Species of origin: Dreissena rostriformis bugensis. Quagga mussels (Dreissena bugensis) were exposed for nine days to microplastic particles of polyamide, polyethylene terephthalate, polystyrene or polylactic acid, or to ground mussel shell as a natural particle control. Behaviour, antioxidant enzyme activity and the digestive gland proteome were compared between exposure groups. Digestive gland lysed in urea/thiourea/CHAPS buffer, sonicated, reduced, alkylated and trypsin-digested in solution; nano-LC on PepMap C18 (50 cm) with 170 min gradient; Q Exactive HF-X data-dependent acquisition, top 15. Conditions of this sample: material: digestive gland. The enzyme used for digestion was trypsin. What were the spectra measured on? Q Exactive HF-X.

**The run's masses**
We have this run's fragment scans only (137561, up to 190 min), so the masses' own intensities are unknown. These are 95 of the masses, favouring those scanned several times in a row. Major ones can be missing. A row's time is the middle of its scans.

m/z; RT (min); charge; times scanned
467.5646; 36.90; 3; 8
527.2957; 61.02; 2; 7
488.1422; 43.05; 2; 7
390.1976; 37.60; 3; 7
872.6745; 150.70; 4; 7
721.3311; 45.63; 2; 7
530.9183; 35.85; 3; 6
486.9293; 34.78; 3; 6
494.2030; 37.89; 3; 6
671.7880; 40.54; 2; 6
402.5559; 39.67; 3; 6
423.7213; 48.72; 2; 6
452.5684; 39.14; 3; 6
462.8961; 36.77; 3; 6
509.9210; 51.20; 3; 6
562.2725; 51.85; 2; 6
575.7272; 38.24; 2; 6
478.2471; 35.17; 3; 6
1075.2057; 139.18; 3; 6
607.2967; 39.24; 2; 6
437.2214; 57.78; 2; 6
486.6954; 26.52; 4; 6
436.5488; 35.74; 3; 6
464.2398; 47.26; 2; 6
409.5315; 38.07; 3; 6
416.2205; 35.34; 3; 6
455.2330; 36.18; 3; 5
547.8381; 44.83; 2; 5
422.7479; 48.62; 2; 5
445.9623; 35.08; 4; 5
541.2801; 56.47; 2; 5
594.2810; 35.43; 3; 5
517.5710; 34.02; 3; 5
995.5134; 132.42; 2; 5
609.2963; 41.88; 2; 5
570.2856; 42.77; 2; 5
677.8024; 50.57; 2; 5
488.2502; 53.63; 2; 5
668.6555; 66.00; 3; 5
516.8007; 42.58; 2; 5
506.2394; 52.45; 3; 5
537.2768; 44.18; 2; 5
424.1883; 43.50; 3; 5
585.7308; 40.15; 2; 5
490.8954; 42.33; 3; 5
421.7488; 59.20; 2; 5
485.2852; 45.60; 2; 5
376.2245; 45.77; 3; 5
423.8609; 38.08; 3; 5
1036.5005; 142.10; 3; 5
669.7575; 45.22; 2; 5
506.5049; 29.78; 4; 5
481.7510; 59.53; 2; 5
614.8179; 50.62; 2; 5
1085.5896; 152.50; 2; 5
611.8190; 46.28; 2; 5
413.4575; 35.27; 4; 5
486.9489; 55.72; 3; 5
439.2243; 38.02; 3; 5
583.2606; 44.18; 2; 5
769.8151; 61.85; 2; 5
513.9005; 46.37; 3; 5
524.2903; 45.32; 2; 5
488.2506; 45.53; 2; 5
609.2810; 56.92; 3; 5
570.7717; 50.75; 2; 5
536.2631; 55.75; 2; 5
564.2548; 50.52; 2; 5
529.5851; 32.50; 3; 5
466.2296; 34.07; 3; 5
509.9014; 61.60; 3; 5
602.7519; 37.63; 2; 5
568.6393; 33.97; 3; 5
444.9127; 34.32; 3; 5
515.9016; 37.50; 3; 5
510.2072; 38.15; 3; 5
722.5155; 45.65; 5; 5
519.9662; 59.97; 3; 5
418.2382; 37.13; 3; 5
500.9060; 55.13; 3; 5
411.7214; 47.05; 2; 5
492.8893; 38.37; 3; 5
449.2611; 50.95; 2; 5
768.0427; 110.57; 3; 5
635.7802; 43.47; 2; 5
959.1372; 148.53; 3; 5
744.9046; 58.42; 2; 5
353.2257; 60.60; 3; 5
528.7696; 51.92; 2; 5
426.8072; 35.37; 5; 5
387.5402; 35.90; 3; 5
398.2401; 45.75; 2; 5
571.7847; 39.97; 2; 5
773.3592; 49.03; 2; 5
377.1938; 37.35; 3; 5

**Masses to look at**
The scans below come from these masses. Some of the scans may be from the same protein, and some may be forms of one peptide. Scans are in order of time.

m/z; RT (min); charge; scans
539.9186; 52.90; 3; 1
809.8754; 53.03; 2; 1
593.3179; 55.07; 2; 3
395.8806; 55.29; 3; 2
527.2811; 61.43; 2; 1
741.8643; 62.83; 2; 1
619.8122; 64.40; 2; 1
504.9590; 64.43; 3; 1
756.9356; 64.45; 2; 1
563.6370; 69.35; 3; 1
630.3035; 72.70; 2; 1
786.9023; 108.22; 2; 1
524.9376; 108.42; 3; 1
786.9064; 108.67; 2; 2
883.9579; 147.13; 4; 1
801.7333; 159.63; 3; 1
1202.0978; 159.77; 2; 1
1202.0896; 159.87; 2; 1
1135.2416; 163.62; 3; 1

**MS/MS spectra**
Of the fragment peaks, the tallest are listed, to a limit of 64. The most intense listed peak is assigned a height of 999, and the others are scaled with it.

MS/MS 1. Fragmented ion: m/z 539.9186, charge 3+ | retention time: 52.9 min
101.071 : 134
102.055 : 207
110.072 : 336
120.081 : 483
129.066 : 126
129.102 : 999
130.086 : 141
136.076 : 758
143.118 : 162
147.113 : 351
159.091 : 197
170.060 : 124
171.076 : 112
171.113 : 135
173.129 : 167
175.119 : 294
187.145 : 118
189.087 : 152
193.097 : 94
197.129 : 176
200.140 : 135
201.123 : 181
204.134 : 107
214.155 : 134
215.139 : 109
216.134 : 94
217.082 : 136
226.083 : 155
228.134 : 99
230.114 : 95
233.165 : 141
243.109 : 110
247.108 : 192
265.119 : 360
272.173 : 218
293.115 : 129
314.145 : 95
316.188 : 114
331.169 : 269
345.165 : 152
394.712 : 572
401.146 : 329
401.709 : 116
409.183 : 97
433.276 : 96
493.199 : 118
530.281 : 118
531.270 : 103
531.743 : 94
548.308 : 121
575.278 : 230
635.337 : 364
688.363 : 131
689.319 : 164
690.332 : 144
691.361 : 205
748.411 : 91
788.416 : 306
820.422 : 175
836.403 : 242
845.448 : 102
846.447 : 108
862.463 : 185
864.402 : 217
Fragment annotation:
- y1, 147.113
- y4, 433.276
- y5, 548.308
- y6, 635.337
- y8, 862.463
- y1-H2O, 129.102
- y1-NH3, 130.086
- b2-H2O, 226.083
- a1, 102.055
- immonium Y, 136.076
Putative peptide: ENGYYENLSDASKK
Reliability: fairly high
Other candidates: nothing close
From: HD domain-containing protein (DPMN_095496, A0A9D4R2X5, Dreissena polymorpha)

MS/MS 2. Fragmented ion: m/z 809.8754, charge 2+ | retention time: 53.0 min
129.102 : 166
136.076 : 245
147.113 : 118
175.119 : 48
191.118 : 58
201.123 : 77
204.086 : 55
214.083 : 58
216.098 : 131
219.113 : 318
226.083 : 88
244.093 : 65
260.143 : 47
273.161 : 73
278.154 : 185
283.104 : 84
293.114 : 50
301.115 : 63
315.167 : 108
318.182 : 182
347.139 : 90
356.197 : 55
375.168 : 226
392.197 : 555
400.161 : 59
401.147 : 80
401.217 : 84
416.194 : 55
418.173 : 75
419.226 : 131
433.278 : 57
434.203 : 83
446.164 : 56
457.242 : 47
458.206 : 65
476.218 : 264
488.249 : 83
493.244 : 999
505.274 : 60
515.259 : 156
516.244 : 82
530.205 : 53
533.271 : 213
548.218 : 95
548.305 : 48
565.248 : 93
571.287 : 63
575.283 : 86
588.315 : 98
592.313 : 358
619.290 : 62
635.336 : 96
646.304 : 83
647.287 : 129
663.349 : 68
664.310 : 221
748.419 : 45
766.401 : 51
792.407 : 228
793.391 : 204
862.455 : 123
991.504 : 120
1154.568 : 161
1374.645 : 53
Fragment annotation:
- y1, 147.113
- y4, 433.278
- y5, 548.305
- y6, 635.336
- y7, 748.419
- y8, 862.455
- y9, 991.504
- y10, 1154.568
- y12, 1374.645
- b2, 244.093
- b3, 301.115
- y1-H2O, 129.102
- b2-H2O, 226.083
- b3-H2O, 283.104
- b4-H2O, 446.164
- a2, 216.098
- immonium Y, 136.076
Putative peptide: ENGYYENLSDASKK selected as M+1
Reliability: high
Other candidates: nothing close
From: HD domain-containing protein (DPMN_095496, A0A9D4R2X5, Dreissena polymorpha)

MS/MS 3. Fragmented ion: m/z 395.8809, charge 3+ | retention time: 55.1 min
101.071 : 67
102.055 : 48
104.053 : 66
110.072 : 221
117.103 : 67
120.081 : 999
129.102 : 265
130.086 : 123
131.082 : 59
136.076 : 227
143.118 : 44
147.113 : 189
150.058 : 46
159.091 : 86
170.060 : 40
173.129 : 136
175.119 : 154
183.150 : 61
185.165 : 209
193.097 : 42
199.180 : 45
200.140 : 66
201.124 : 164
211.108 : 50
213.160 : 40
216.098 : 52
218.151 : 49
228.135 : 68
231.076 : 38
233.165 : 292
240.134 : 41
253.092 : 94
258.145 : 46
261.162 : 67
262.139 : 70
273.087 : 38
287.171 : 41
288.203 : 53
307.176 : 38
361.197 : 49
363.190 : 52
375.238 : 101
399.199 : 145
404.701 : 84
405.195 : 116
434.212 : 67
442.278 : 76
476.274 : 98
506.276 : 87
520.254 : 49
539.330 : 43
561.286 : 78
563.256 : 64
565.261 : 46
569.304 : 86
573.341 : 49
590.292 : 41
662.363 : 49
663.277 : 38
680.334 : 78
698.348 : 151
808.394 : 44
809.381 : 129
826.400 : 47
Fragment annotation:
- y1, 147.113
- y2, 262.139
- y3, 399.199
- y5, 569.304
- y6, 698.348
- y7, 826.400
- b2, 261.162
- y1-H2O, 129.102
- y1-NH3, 130.086
- y6-H2O, 680.334
- y7-H2O, 808.394
- y7-NH3, 809.381
- y7-H2O++, 404.701
- y7-NH3++, 405.195
- a2, 233.165
- internal LV-CO, 185.165
- internal VQ-CO, 200.140
- internal LV, 213.160
- internal VQ, 228.135
- internal HD, 253.092
- immonium Q, 101.071
- immonium E, 102.055
- immonium H, 110.072
- immonium F, 120.081
Putative peptide: FLVQEGIHDK
Reliability: high
Other candidates: nothing close
From: Succinate-semialdehyde dehydrogenase, mitochondrial (DPMN_108850, A0A9D4QLL3, Dreissena polymorpha)

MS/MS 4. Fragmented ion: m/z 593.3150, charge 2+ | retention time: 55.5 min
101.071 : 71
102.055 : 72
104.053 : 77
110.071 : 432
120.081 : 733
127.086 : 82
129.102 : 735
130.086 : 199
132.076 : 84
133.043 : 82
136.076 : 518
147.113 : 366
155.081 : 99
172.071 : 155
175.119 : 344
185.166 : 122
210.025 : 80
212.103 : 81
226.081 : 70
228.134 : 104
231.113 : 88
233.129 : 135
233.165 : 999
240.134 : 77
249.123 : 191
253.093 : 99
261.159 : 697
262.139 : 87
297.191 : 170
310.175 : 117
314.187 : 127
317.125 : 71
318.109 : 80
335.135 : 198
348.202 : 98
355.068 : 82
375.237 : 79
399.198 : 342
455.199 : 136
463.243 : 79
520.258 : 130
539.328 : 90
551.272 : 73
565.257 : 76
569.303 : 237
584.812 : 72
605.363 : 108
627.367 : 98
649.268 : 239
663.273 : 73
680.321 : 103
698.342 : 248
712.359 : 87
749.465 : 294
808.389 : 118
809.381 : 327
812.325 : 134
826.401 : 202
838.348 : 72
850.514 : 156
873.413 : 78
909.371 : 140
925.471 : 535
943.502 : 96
Same neutral mass as scan 3, in a different charge state and at about the same time. Shared peaks include scan 3's b2, y1, y2, y3, y5, y6 and y7.
Fragment annotation:
- y1, 147.113
- y2, 262.139
- y3, 399.198
- y5, 569.303
- y6, 698.342
- y7, 826.401
- y8, 925.471
- y8++, 463.243
- b2, 261.159
- b9++, 520.258
- y1-H2O, 129.102
- y1-NH3, 130.086
- y7-H2O, 808.389
- y7-NH3, 809.381
- a2, 233.165
- internal VQ, 228.134
- internal HD, 253.093
- immonium Q, 101.071
- immonium E, 102.055
- immonium H, 110.071
- immonium F, 120.081
Putative peptide: FLVQEGIHDK
Reliability: high
Other candidates: nothing close
From: Succinate-semialdehyde dehydrogenase, mitochondrial (DPMN_108850, A0A9D4QLL3, Dreissena polymorpha)

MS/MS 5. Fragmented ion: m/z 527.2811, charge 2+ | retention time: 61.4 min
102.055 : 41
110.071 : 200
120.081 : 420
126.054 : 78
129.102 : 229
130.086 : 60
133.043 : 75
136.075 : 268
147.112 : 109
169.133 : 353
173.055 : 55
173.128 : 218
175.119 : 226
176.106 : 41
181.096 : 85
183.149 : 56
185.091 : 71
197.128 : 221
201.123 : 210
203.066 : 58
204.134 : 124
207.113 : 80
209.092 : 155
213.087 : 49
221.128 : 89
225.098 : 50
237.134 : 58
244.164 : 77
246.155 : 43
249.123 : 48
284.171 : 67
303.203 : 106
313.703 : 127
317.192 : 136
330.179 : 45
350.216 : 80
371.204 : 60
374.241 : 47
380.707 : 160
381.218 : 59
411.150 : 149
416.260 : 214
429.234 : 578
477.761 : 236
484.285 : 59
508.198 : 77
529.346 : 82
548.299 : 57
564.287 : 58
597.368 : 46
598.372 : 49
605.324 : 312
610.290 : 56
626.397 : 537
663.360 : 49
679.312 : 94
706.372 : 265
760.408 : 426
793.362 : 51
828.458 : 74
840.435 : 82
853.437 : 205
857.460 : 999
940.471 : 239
Fragment annotation:
- y1, 147.112
- y2, 204.134
- y3, 303.203
- y4, 374.241
- y6, 548.299
- y7, 605.324
- y8, 706.372
- y9, 853.437
- y10, 940.471
- b2, 201.123
- y1-H2O, 129.102
- y1-NH3, 130.086
- b3-H2O, 330.179
- a2, 173.128
- immonium F, 120.081
Putative peptide: ISFTGSSAVGK
Reliability: high
Other candidates: nothing close
From: Succinate-semialdehyde dehydrogenase, mitochondrial (DPMN_108850, A0A9D4QLL3, Dreissena polymorpha)

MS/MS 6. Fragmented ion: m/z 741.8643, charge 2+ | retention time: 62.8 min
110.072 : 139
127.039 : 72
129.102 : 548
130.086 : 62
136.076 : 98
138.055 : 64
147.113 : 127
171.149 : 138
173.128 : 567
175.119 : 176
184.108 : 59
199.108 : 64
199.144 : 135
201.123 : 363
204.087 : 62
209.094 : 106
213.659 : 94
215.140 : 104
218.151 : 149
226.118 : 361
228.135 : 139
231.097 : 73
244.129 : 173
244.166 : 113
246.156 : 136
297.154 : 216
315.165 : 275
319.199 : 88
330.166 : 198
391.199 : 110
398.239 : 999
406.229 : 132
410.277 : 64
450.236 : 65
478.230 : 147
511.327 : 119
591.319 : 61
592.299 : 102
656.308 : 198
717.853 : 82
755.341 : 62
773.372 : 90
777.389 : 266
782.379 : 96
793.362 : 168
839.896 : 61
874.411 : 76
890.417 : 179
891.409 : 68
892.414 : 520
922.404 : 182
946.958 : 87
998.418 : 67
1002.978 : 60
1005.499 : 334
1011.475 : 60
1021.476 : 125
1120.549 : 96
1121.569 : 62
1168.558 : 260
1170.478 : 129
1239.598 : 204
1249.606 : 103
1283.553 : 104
Fragment annotation:
- y1, 147.113
- y2, 218.151
- y4, 406.229
- y7, 777.389
- y8, 892.414
- y9, 1005.499
- y10, 1168.558
- y11, 1239.598
- b2, 244.129
- b3, 315.165
- b4, 478.230
- b5, 591.319
- b8, 891.409
- y1-H2O, 129.102
- y1-NH3, 130.086
- y2-NH3, 201.123
- b2-H2O, 226.118
- b3-H2O, 297.154
- a4, 450.236
- immonium Y, 136.076
Putative peptide: DKAYIN(deam)GQWTSAK
Reliability: high
Other candidates: nothing close
From: Succinate-semialdehyde dehydrogenase, mitochondrial (DPMN_108850, A0A9D4QLL3, Dreissena polymorpha)

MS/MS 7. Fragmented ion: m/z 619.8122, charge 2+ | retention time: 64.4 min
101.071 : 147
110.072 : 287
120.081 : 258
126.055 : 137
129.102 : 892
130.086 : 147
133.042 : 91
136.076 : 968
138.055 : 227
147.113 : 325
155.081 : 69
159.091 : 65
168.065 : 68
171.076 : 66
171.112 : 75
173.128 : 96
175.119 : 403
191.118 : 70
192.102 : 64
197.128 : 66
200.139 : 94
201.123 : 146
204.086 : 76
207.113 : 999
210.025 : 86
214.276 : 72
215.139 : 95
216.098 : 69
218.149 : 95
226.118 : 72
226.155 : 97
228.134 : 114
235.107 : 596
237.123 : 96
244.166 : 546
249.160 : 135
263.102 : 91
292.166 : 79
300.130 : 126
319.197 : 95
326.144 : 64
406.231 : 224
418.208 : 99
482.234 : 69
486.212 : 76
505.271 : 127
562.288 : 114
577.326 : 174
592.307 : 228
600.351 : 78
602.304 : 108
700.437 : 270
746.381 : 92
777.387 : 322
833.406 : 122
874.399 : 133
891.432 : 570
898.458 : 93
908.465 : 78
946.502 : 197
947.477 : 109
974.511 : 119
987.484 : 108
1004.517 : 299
Relative to scan 6, the neutral mass is about 244.10 Da lighter. Shared peaks include scan 6's y1, y2, y4 and y7.
Fragment annotation:
- y1, 147.113
- y2, 218.149
- y4, 406.231
- y5, 592.307
- y7, 777.387
- y8, 891.432
- y9, 1004.517
- b2, 235.107
- y1-H2O, 129.102
- y1-NH3, 130.086
- y2-H2O, 200.139
- y2-NH3, 201.123
- y8-NH3, 874.399
- y9-NH3, 987.484
- a2, 207.113
- internal IN, 228.134
- internal NGQ, 300.130
- internal NGQW, 486.212
- immonium Q, 101.071
- immonium Y, 136.076
- immonium W, 159.091
Putative peptide: AYINGQWTSAK
Reliability: high
Other candidates: nothing close
From: Succinate-semialdehyde dehydrogenase, mitochondrial (DPMN_108850, A0A9D4QLL3, Dreissena polymorpha)

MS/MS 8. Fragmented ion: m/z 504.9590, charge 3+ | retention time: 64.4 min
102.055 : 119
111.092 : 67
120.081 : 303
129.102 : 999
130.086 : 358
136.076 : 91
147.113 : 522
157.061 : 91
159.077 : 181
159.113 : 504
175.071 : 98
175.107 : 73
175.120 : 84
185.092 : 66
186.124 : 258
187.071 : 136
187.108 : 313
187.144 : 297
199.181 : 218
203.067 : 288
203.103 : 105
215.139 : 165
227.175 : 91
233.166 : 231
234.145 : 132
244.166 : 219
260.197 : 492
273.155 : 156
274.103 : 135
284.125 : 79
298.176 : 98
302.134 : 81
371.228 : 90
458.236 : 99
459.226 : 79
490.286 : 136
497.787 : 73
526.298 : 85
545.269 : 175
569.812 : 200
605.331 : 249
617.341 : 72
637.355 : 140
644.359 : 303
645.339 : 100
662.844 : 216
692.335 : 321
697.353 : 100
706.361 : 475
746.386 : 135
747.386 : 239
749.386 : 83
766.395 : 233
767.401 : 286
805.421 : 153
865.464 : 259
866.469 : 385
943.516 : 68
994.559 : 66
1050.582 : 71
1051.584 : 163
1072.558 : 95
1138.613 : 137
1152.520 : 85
Fragment annotation:
- y1, 147.113
- y2, 234.145
- y6, 644.359
- y9, 943.516
- y10, 1072.558
- b2, 227.175
- y1-H2O, 129.102
- y1-NH3, 130.086
- a2, 199.181
- immonium E, 102.055
Putative peptide: ILTLENGKPLAESK
Reliability: fairly high
Other candidates: nothing close
From: Succinate-semialdehyde dehydrogenase, mitochondrial (DPMN_108850, A0A9D4QLL3, Dreissena polymorpha)
Another precursor seems to contribute: VSDASGKVEFTELK [z=3] - b2 187.108, y2 260.197, b3 302.134, y4 490.286, y5 637.355, y6 766.395, y7 865.464, y9 1050.582

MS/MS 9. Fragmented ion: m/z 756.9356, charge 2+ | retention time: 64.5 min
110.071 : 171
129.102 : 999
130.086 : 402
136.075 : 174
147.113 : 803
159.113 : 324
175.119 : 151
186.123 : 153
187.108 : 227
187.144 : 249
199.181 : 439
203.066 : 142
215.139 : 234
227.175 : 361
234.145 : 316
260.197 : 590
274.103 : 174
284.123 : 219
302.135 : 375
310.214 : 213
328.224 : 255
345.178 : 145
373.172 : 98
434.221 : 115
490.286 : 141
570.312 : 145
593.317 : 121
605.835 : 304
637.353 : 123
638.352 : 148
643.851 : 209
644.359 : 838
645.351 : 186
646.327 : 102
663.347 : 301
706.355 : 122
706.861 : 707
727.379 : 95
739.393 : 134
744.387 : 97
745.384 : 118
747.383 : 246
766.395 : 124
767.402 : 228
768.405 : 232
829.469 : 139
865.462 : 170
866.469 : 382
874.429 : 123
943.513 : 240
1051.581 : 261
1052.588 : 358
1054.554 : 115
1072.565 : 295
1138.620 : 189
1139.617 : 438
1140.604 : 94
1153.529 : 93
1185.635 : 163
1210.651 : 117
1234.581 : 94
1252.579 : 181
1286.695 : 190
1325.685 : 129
The same neutral mass as scan 8, in a different charge state and at about the same time. The peaks in common include scan 8's b2, y1, y2, y6, y9 and y10.
Fragment annotation:
- y1, 147.113
- y2, 234.145
- y4, 434.221
- y6, 644.359
- y8, 829.469
- y9, 943.513
- y10, 1072.565
- y11, 1185.635
- y11++, 593.317
- y12, 1286.695
- y12++, 643.851
- b2, 227.175
- b3, 328.224
- y1-H2O, 129.102
- y1-NH3, 130.086
- y3-H2O, 345.178
- y10-H2O, 1054.554
- b3-H2O, 310.214
- a2, 199.181
Putative peptide: ILTLENGKPLAESK
Reliability: high
Other candidates: nothing close
From: Succinate-semialdehyde dehydrogenase, mitochondrial (DPMN_108850, A0A9D4QLL3, Dreissena polymorpha)
Another precursor seems to contribute: VSDASGKVEFTELK [z=2] - b2 187.108, y2 260.197, b3 302.135, b4 373.172, y4 490.286, y5 637.353, b8 744.387, y6 766.395, y7 865.462

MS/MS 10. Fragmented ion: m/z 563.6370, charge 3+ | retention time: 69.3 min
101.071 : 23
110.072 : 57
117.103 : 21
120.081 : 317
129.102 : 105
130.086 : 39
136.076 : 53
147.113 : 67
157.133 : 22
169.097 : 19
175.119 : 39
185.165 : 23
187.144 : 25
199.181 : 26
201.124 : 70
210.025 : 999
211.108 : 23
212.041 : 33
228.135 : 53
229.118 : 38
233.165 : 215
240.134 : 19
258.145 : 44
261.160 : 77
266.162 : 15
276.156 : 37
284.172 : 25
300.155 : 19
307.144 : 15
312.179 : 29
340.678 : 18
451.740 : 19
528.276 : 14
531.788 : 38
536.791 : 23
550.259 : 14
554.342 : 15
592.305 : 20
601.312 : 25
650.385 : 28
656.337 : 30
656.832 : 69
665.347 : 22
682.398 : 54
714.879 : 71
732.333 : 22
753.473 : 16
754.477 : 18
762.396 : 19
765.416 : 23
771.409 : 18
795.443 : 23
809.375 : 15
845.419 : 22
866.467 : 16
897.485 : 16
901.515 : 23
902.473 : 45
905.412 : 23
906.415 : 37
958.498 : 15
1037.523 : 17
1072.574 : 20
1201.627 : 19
Compared with scan 3, this peptide measures about 503.27 Da heavier. The peaks in common include that scan's b2 and y1. Shifted by that mass: that scan's y2 to 765.416 (y6 here), y3 to 902.473 (y7 here), y5 to 1072.574 (y9 here), y6 to 1201.627 (y10 here).
Fragment annotation:
- y1, 147.113
- y2, 276.156
- y5, 650.385
- y6, 765.416
- y7, 902.473
- y7++, 451.740
- y9, 1072.574
- y9++, 536.791
- y10, 1201.627
- y10++, 601.312
- y11++, 665.347
- y12++, 714.879
- y13++, 771.409
- b2, 261.160
- y1-H2O, 129.102
- y1-NH3, 130.086
- y2-H2O, 258.145
- y9-NH3++, 528.276
- y10-H2O++, 592.305
- y11-NH3++, 656.832
- b6-H2O, 656.337
- a2, 233.165
- internal EGI, 300.155
- immonium Q, 101.071
- immonium H, 110.072
- immonium F, 120.081
Putative peptide: FLVQEGIHDKFVEK
Reliability: high
Other candidates: nothing close
From: Succinate-semialdehyde dehydrogenase, mitochondrial (DPMN_108850, A0A9D4QLL3, Dreissena polymorpha)

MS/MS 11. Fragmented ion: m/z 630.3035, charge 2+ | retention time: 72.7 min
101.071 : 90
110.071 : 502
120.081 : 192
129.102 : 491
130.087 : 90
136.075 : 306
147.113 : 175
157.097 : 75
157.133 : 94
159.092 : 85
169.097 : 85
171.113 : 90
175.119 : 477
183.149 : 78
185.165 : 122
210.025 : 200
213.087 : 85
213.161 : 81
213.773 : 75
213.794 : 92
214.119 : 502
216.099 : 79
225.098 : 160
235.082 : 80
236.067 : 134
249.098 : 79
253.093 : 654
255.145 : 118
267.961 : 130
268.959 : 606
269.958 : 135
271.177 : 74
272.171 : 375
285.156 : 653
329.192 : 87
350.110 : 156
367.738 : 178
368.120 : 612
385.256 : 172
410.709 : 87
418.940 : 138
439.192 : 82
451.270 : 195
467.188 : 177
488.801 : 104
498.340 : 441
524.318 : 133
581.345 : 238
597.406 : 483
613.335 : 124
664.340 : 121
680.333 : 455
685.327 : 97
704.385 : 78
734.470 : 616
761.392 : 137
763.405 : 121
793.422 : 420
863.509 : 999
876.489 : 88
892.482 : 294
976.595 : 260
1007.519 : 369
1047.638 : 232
Fragment annotation:
- y1, 175.119
- y3, 451.270
- y6, 680.333
- y7, 793.422
- y8, 892.482
- y9, 1007.519
- b2, 253.093
- b3, 368.120
- b4, 467.188
- y2-NH3, 271.177
- b2-H2O, 235.082
- b3-H2O, 350.110
- a2, 225.098
- a4, 439.192
- immonium H, 110.071
- immonium Y, 136.075
Putative peptide: DHDVIGGDYLR
Reliability: high
Other candidates: nothing close
From: HD domain-containing protein (DPMN_095496, A0A9D4R2X5, Dreissena polymorpha)

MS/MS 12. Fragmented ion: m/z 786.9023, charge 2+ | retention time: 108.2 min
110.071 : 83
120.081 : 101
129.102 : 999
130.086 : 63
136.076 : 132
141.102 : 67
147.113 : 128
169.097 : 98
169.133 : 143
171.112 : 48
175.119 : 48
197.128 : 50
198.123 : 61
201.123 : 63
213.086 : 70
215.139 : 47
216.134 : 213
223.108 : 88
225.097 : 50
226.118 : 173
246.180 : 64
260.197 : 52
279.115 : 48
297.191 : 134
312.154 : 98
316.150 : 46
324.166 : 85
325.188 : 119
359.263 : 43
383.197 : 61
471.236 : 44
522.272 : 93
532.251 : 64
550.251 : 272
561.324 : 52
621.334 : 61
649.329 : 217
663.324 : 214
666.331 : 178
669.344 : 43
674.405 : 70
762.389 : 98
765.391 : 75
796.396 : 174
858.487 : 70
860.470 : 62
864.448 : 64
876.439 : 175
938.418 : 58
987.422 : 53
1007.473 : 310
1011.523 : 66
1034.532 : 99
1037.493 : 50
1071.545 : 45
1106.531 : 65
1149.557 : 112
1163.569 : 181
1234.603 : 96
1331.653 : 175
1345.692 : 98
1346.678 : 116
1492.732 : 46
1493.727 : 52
Fragment annotation:
- y1, 175.119
- y5, 663.324
- y6, 762.389
- y7, 876.439
- y8, 1007.473
- y10, 1163.569
- y11, 1234.603
- y12, 1331.653
- y12++, 666.331
- internal PAG, 226.118
- internal PAGV, 325.188
Putative peptide: AGIPAGVMNVVTC(pam)NR
Reliability: medium
Other candidates: nothing close
From: Succinate-semialdehyde dehydrogenase, mitochondrial (DPMN_108850, A0A9D4QLL3, Dreissena polymorpha), if the peptide is right

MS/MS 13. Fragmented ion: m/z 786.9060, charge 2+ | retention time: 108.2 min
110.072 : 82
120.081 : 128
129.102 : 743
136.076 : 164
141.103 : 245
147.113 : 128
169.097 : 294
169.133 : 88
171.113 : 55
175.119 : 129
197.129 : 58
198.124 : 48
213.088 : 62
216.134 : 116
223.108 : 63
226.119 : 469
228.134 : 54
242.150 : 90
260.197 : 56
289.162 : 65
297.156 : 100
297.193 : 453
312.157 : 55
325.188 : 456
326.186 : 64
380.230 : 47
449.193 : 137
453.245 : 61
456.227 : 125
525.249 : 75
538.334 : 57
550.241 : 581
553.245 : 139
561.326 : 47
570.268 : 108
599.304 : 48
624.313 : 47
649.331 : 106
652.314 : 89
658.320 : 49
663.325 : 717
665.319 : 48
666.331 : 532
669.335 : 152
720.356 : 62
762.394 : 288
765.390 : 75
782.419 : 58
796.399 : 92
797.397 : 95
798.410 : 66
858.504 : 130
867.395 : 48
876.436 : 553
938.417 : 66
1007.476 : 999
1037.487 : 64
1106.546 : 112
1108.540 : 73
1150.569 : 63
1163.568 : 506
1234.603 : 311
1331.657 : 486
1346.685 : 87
Fragment annotation:
- y1, 175.119
- y2, 289.162
- y5, 663.325
- y6, 762.394
- y7, 876.436
- y8, 1007.476
- y9, 1106.546
- y10, 1163.568
- y11, 1234.603
- y12, 1331.657
- y12++, 666.331
- b3, 242.150
- internal PA-CO, 141.103
- internal PA, 169.097
- internal GI, 171.113
- internal PAG, 226.119
- internal AGV, 228.134
- internal PAGV, 325.188
- internal PAGVM, 456.227
- internal PAGVMN, 570.268
Putative peptide: AGIPAGVMNVVTC(pam)NR
Reliability: medium
Other candidates: nothing close
From: Succinate-semialdehyde dehydrogenase, mitochondrial (DPMN_108850, A0A9D4QLL3, Dreissena polymorpha), if the peptide is right

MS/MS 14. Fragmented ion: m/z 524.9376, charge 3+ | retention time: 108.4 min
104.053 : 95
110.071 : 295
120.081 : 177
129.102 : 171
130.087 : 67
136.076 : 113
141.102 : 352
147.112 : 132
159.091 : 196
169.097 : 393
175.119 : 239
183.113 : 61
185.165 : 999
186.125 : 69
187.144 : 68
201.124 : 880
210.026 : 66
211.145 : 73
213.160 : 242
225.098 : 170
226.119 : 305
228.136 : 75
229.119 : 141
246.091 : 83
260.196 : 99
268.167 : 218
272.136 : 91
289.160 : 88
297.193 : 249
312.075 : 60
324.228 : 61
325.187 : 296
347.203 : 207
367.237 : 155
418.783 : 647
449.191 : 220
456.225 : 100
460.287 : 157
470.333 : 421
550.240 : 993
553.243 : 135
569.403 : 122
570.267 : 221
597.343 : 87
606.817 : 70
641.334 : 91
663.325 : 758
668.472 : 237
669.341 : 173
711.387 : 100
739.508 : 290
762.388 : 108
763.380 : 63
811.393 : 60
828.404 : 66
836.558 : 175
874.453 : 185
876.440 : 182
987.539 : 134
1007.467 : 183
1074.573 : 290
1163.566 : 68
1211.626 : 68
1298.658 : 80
Fragment annotation:
- y1, 175.119
- y2, 289.160
- y5, 663.325
- y6, 762.388
- y7, 876.440
- y8, 1007.467
- y10, 1163.566
- y2-NH3, 272.136
- immonium M, 104.053
Putative peptide: AGIPAGVMNVVTC(pam)NR
Reliability: low
Other candidates: nothing close
From: Succinate-semialdehyde dehydrogenase, mitochondrial (DPMN_108850, A0A9D4QLL3, Dreissena polymorpha), if the peptide is right

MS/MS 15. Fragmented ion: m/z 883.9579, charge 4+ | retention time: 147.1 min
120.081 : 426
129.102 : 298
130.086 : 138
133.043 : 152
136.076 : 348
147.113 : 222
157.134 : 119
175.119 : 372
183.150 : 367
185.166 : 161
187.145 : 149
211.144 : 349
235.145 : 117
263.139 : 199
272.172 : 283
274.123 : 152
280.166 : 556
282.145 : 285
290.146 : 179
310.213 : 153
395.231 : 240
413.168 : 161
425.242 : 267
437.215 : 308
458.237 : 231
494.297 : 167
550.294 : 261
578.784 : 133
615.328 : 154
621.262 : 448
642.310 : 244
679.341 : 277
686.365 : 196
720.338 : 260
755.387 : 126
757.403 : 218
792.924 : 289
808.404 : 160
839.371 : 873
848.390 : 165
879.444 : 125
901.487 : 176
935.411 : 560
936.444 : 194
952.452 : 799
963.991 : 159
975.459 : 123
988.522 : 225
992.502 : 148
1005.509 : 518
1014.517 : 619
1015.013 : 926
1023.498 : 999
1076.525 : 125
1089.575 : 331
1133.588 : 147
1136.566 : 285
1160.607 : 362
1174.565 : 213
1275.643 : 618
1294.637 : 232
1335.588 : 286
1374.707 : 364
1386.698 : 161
Fragment annotation:
- y1, 175.119
- y2, 290.146
- y3, 437.215
- y4, 550.294
- y5, 679.341
- y6, 839.371
- y7, 952.452
- y8, 1023.498
- y9, 1136.566
- y11, 1294.637
- b6, 615.328
- b7, 686.365
- b8, 757.403
- b12, 1174.565
- b19++, 963.991
- b20++, 1014.517
- b12-H2O++, 578.784
- b20-H2O++, 1005.509
- parent-NH3++++, 879.444
- internal PL-CO, 183.150
- internal PL, 211.144
- internal LC(cam), 274.123
- internal PAED, 413.168
- immonium F, 120.081
- immonium C(cam), 133.043
- b20++ 13C, 1015.013
Putative peptide: KAC(cam)AAIAAGC(cam)TVVLKPAEDTPLSALALC(cam)ELFDR selected as M+1
Reliability: high
Other candidates: nothing close
From: Succinate-semialdehyde dehydrogenase, mitochondrial (DPMN_108850, A0A9D4QLL3, Dreissena polymorpha)

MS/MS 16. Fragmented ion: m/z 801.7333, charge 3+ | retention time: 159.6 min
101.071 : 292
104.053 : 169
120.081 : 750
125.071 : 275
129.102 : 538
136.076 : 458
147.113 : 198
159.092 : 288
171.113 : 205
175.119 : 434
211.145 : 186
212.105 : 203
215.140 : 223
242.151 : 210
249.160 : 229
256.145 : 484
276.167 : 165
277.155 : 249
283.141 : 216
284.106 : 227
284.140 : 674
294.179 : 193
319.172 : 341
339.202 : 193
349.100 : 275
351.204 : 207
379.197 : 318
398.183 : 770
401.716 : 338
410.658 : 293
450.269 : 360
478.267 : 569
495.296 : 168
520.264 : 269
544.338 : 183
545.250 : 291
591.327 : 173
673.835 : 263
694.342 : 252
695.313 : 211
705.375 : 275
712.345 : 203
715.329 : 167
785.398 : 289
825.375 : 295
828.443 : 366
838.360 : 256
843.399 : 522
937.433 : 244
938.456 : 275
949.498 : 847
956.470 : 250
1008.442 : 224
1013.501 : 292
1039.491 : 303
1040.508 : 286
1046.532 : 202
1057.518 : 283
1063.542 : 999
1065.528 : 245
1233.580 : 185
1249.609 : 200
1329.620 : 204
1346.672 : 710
Fragment annotation:
- y1, 175.119
- y2, 276.167
- y5, 591.327
- y6, 705.375
- y7++, 401.716
- y8, 949.498
- y9, 1063.542
- y10, 1249.609
- y11, 1346.672
- y11++, 673.835
- b3, 339.202
- b5, 495.296
- b7, 712.345
- b8, 843.399
- b9, 956.470
- b10, 1057.518
- y7-NH3, 785.398
- y11-NH3, 1329.620
- b4-NH3, 379.197
- b5-NH3, 478.267
- b7-H2O, 694.342
- b7-NH3, 695.313
- b8-H2O, 825.375
- b9-H2O, 938.456
- b10-H2O, 1039.491
- b10-NH3, 1040.508
- a1, 101.071
- internal IG, 171.113
- internal PI, 211.145
- internal PN, 212.105
- internal IT, 215.140
- internal PW-CO, 256.145
- internal PNA, 283.141
- internal PW, 284.140
- internal C(cam)GM, 349.100
- internal PWN, 398.183
- internal PWNF, 545.250
- immonium M, 104.053
- immonium F, 120.081
- immonium W, 159.092
Putative peptide: QPIGVC(cam)GMITPWNFPNAMITR
Reliability: high
Other candidates: nothing close
From: Succinate-semialdehyde dehydrogenase, mitochondrial (DPMN_108850, A0A9D4QLL3, Dreissena polymorpha)

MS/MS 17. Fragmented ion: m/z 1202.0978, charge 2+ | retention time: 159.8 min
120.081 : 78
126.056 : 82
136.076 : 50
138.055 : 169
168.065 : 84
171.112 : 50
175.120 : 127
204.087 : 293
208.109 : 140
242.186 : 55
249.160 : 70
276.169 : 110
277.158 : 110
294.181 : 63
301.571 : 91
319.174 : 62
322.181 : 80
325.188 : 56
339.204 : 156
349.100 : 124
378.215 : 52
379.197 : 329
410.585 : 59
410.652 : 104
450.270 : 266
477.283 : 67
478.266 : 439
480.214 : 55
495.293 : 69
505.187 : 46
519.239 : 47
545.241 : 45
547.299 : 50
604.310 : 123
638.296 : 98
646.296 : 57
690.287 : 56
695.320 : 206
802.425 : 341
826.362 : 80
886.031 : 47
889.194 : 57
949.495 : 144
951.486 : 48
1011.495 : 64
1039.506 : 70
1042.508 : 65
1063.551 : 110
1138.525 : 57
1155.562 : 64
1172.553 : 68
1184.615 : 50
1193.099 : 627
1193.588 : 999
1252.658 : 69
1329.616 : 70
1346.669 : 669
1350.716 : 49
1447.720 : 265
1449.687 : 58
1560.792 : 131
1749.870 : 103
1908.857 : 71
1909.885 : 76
The same neutral mass as scan 16, at another charge and at about the same time. The peaks in common include that scan's b3, b5, y1, y2, y8, y9 and y11.
Fragment annotation:
- y1, 175.120
- y2, 276.169
- y7, 802.425
- y8, 949.495
- y9, 1063.551
- y11, 1346.669
- y12, 1447.720
- y13, 1560.792
- b3, 339.204
- b5, 495.293
- b2-H2O, 208.109
- b3-NH3, 322.181
- b4-H2O, 378.215
- b4-NH3, 379.197
- b5-H2O, 477.283
- b5-NH3, 478.266
- b6-NH3, 638.296
- b7-NH3, 695.320
- b8-NH3, 826.362
- b10-H2O, 1039.506
- parent-H2O++, 1193.099
- parent-NH3++, 1193.588
- internal IG, 171.112
- internal C(cam)GM, 349.100
- immonium F, 120.081
Putative peptide: QPIGVC(cam)GMITPWNFPNAMITR
Reliability: high
Other candidates: nothing close
From: Succinate-semialdehyde dehydrogenase, mitochondrial (DPMN_108850, A0A9D4QLL3, Dreissena polymorpha)

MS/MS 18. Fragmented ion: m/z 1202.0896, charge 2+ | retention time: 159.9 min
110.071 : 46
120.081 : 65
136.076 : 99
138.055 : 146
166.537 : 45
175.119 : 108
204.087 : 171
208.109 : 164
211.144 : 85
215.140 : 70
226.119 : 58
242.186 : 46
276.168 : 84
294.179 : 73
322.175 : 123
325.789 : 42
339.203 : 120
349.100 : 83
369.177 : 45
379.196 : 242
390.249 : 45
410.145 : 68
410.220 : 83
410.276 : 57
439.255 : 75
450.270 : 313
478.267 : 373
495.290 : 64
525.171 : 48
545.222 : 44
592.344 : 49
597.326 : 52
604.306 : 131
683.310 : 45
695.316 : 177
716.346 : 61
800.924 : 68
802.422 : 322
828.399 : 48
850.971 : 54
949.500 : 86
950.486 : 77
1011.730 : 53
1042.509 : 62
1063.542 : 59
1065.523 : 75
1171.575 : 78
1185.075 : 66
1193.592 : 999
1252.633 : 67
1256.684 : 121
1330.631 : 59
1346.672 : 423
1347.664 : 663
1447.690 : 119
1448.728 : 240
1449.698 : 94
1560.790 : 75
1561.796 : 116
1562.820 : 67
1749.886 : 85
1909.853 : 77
The same neutral mass as scan 16, in a different charge state and at about the same time. Shared peaks include that scan's b3, b5, y1, y2, y8, y9 and y11.
Fragment annotation:
- y1, 175.119
- y2, 276.168
- y7, 802.422
- y8, 949.500
- y9, 1063.542
- y11, 1346.672
- y12, 1447.690
- y13, 1560.790
- b2, 226.119
- b3, 339.203
- b5, 495.290
- b2-H2O, 208.109
- b3-NH3, 322.175
- b4-NH3, 379.196
- b5-NH3, 478.267
- b7-NH3, 695.316
- parent-NH3++, 1193.592
- internal PI, 211.144
- internal IT, 215.140
- internal C(cam)GM, 349.100
- immonium F, 120.081
- y11 13C, 1347.664
- y13 13C, 1561.796
Putative peptide: QPIGVC(cam)GMITPWNFPNAMITR
Reliability: high
Other candidates: nothing close
From: Succinate-semialdehyde dehydrogenase, mitochondrial (DPMN_108850, A0A9D4QLL3, Dreissena polymorpha)

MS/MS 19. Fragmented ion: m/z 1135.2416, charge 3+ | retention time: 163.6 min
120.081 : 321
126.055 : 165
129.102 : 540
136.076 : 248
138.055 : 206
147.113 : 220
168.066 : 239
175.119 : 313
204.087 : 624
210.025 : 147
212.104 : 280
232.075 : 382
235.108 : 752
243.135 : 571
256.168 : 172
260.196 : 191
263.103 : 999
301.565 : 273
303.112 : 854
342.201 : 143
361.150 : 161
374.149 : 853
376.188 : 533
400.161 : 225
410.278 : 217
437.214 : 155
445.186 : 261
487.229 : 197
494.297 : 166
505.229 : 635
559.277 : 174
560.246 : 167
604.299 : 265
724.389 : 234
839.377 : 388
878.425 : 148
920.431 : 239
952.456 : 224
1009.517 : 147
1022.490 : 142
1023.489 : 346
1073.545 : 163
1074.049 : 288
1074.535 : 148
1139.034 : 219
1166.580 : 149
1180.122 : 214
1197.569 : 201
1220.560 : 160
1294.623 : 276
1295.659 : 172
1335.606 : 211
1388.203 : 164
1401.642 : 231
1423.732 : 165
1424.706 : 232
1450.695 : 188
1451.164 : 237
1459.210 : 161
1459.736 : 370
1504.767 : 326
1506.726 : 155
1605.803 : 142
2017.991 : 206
Fragment annotation:
- y1, 175.119
- y3, 437.214
- y6, 839.377
- y7, 952.456
- y8, 1023.489
- y10++, 604.299
- y13, 1504.767
- y14, 1605.803
- y18, 2017.991
- y19++, 1073.545
- y25++, 1388.203
- y26++, 1423.732
- b2, 232.075
- b3, 303.112
- b4, 374.149
- b5, 487.229
- internal LFD, 376.188
- internal LKPA, 410.278
- internal ELFD, 505.229
- immonium F, 120.081
- y19++ 13C, 1074.049
Putative peptide: AC(cam)AAIAAGC(cam)TVVLKPAEDTPLSALALC(cam)ELFDR
Reliability: high
Other candidates: nothing close
From: Succinate-semialdehyde dehydrogenase, mitochondrial (DPMN_108850, A0A9D4QLL3, Dreissena polymorpha)

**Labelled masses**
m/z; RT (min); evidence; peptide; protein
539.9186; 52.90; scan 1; ENGYYENLSDASKK; HD domain-containing protein (A0A9D4R2X5)
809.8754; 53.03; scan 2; ENGYYENLSDASKK selected as M+1; HD domain-containing protein (A0A9D4R2X5)
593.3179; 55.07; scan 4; FLVQEGIHDK; Succinate-semialdehyde dehydrogenase, mitochondrial (A0A9D4QLL3)
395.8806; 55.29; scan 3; FLVQEGIHDK; Succinate-semialdehyde dehydrogenase, mitochondrial (A0A9D4QLL3)
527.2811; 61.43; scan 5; ISFTGSSAVGK; Succinate-semialdehyde dehydrogenase, mitochondrial (A0A9D4QLL3)
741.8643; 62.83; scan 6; DKAYIN(deam)GQWTSAK; Succinate-semialdehyde dehydrogenase, mitochondrial (A0A9D4QLL3)
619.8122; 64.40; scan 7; AYINGQWTSAK; Succinate-semialdehyde dehydrogenase, mitochondrial (A0A9D4QLL3)
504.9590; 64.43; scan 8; ILTLENGKPLAESK; Succinate-semialdehyde dehydrogenase, mitochondrial (A0A9D4QLL3)
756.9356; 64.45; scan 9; ILTLENGKPLAESK; Succinate-semialdehyde dehydrogenase, mitochondrial (A0A9D4QLL3)
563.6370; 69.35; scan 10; FLVQEGIHDKFVEK; Succinate-semialdehyde dehydrogenase, mitochondrial (A0A9D4QLL3)
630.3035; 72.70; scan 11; DHDVIGGDYLR; HD domain-containing protein (A0A9D4R2X5)
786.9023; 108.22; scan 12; AGIPAGVMNVVTC(pam)NR (uncertain); Succinate-semialdehyde dehydrogenase, mitochondrial (A0A9D4QLL3), if the peptide is right
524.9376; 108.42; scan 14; AGIPAGVMNVVTC(pam)NR (only a guess); Succinate-semialdehyde dehydrogenase, mitochondrial (A0A9D4QLL3), if the peptide is right
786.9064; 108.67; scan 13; AGIPAGVMNVVTC(pam)NR (uncertain); Succinate-semialdehyde dehydrogenase, mitochondrial (A0A9D4QLL3), if the peptide is right
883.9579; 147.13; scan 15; KAC(cam)AAIAAGC(cam)TVVLKPAEDTPLSALALC(cam)ELFDR selected as M+1; Succinate-semialdehyde dehydrogenase, mitochondrial (A0A9D4QLL3)
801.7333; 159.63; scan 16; QPIGVC(cam)GMITPWNFPNAMITR; Succinate-semialdehyde dehydrogenase, mitochondrial (A0A9D4QLL3)
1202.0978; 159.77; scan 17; QPIGVC(cam)GMITPWNFPNAMITR; Succinate-semialdehyde dehydrogenase, mitochondrial (A0A9D4QLL3)
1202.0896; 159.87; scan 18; QPIGVC(cam)GMITPWNFPNAMITR; Succinate-semialdehyde dehydrogenase, mitochondrial (A0A9D4QLL3)
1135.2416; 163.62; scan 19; AC(cam)AAIAAGC(cam)TVVLKPAEDTPLSALALC(cam)ELFDR; Succinate-semialdehyde dehydrogenase, mitochondrial (A0A9D4QLL3)

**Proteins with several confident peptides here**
- Scans 1, 2 and 11: 2 peptides of HD domain-containing protein (DPMN_095496, A0A9D4R2X5, Dreissena polymorpha). These scans cover residues 82-92 and 118-131 of its 191 residues.
- Scans 3, 4, 5, 6, 7, 8, 9, 10, 15, 16, 17, 18 and 19: 9 peptides of Succinate-semialdehyde dehydrogenase, mitochondrial (DPMN_108850, A0A9D4QLL3, Dreissena polymorpha). These scans cover residues 102-114, 184-197, 236-289, 323-333 and 389-402 of its 434 residues. Scans 12, 13 and 14 may belong here too.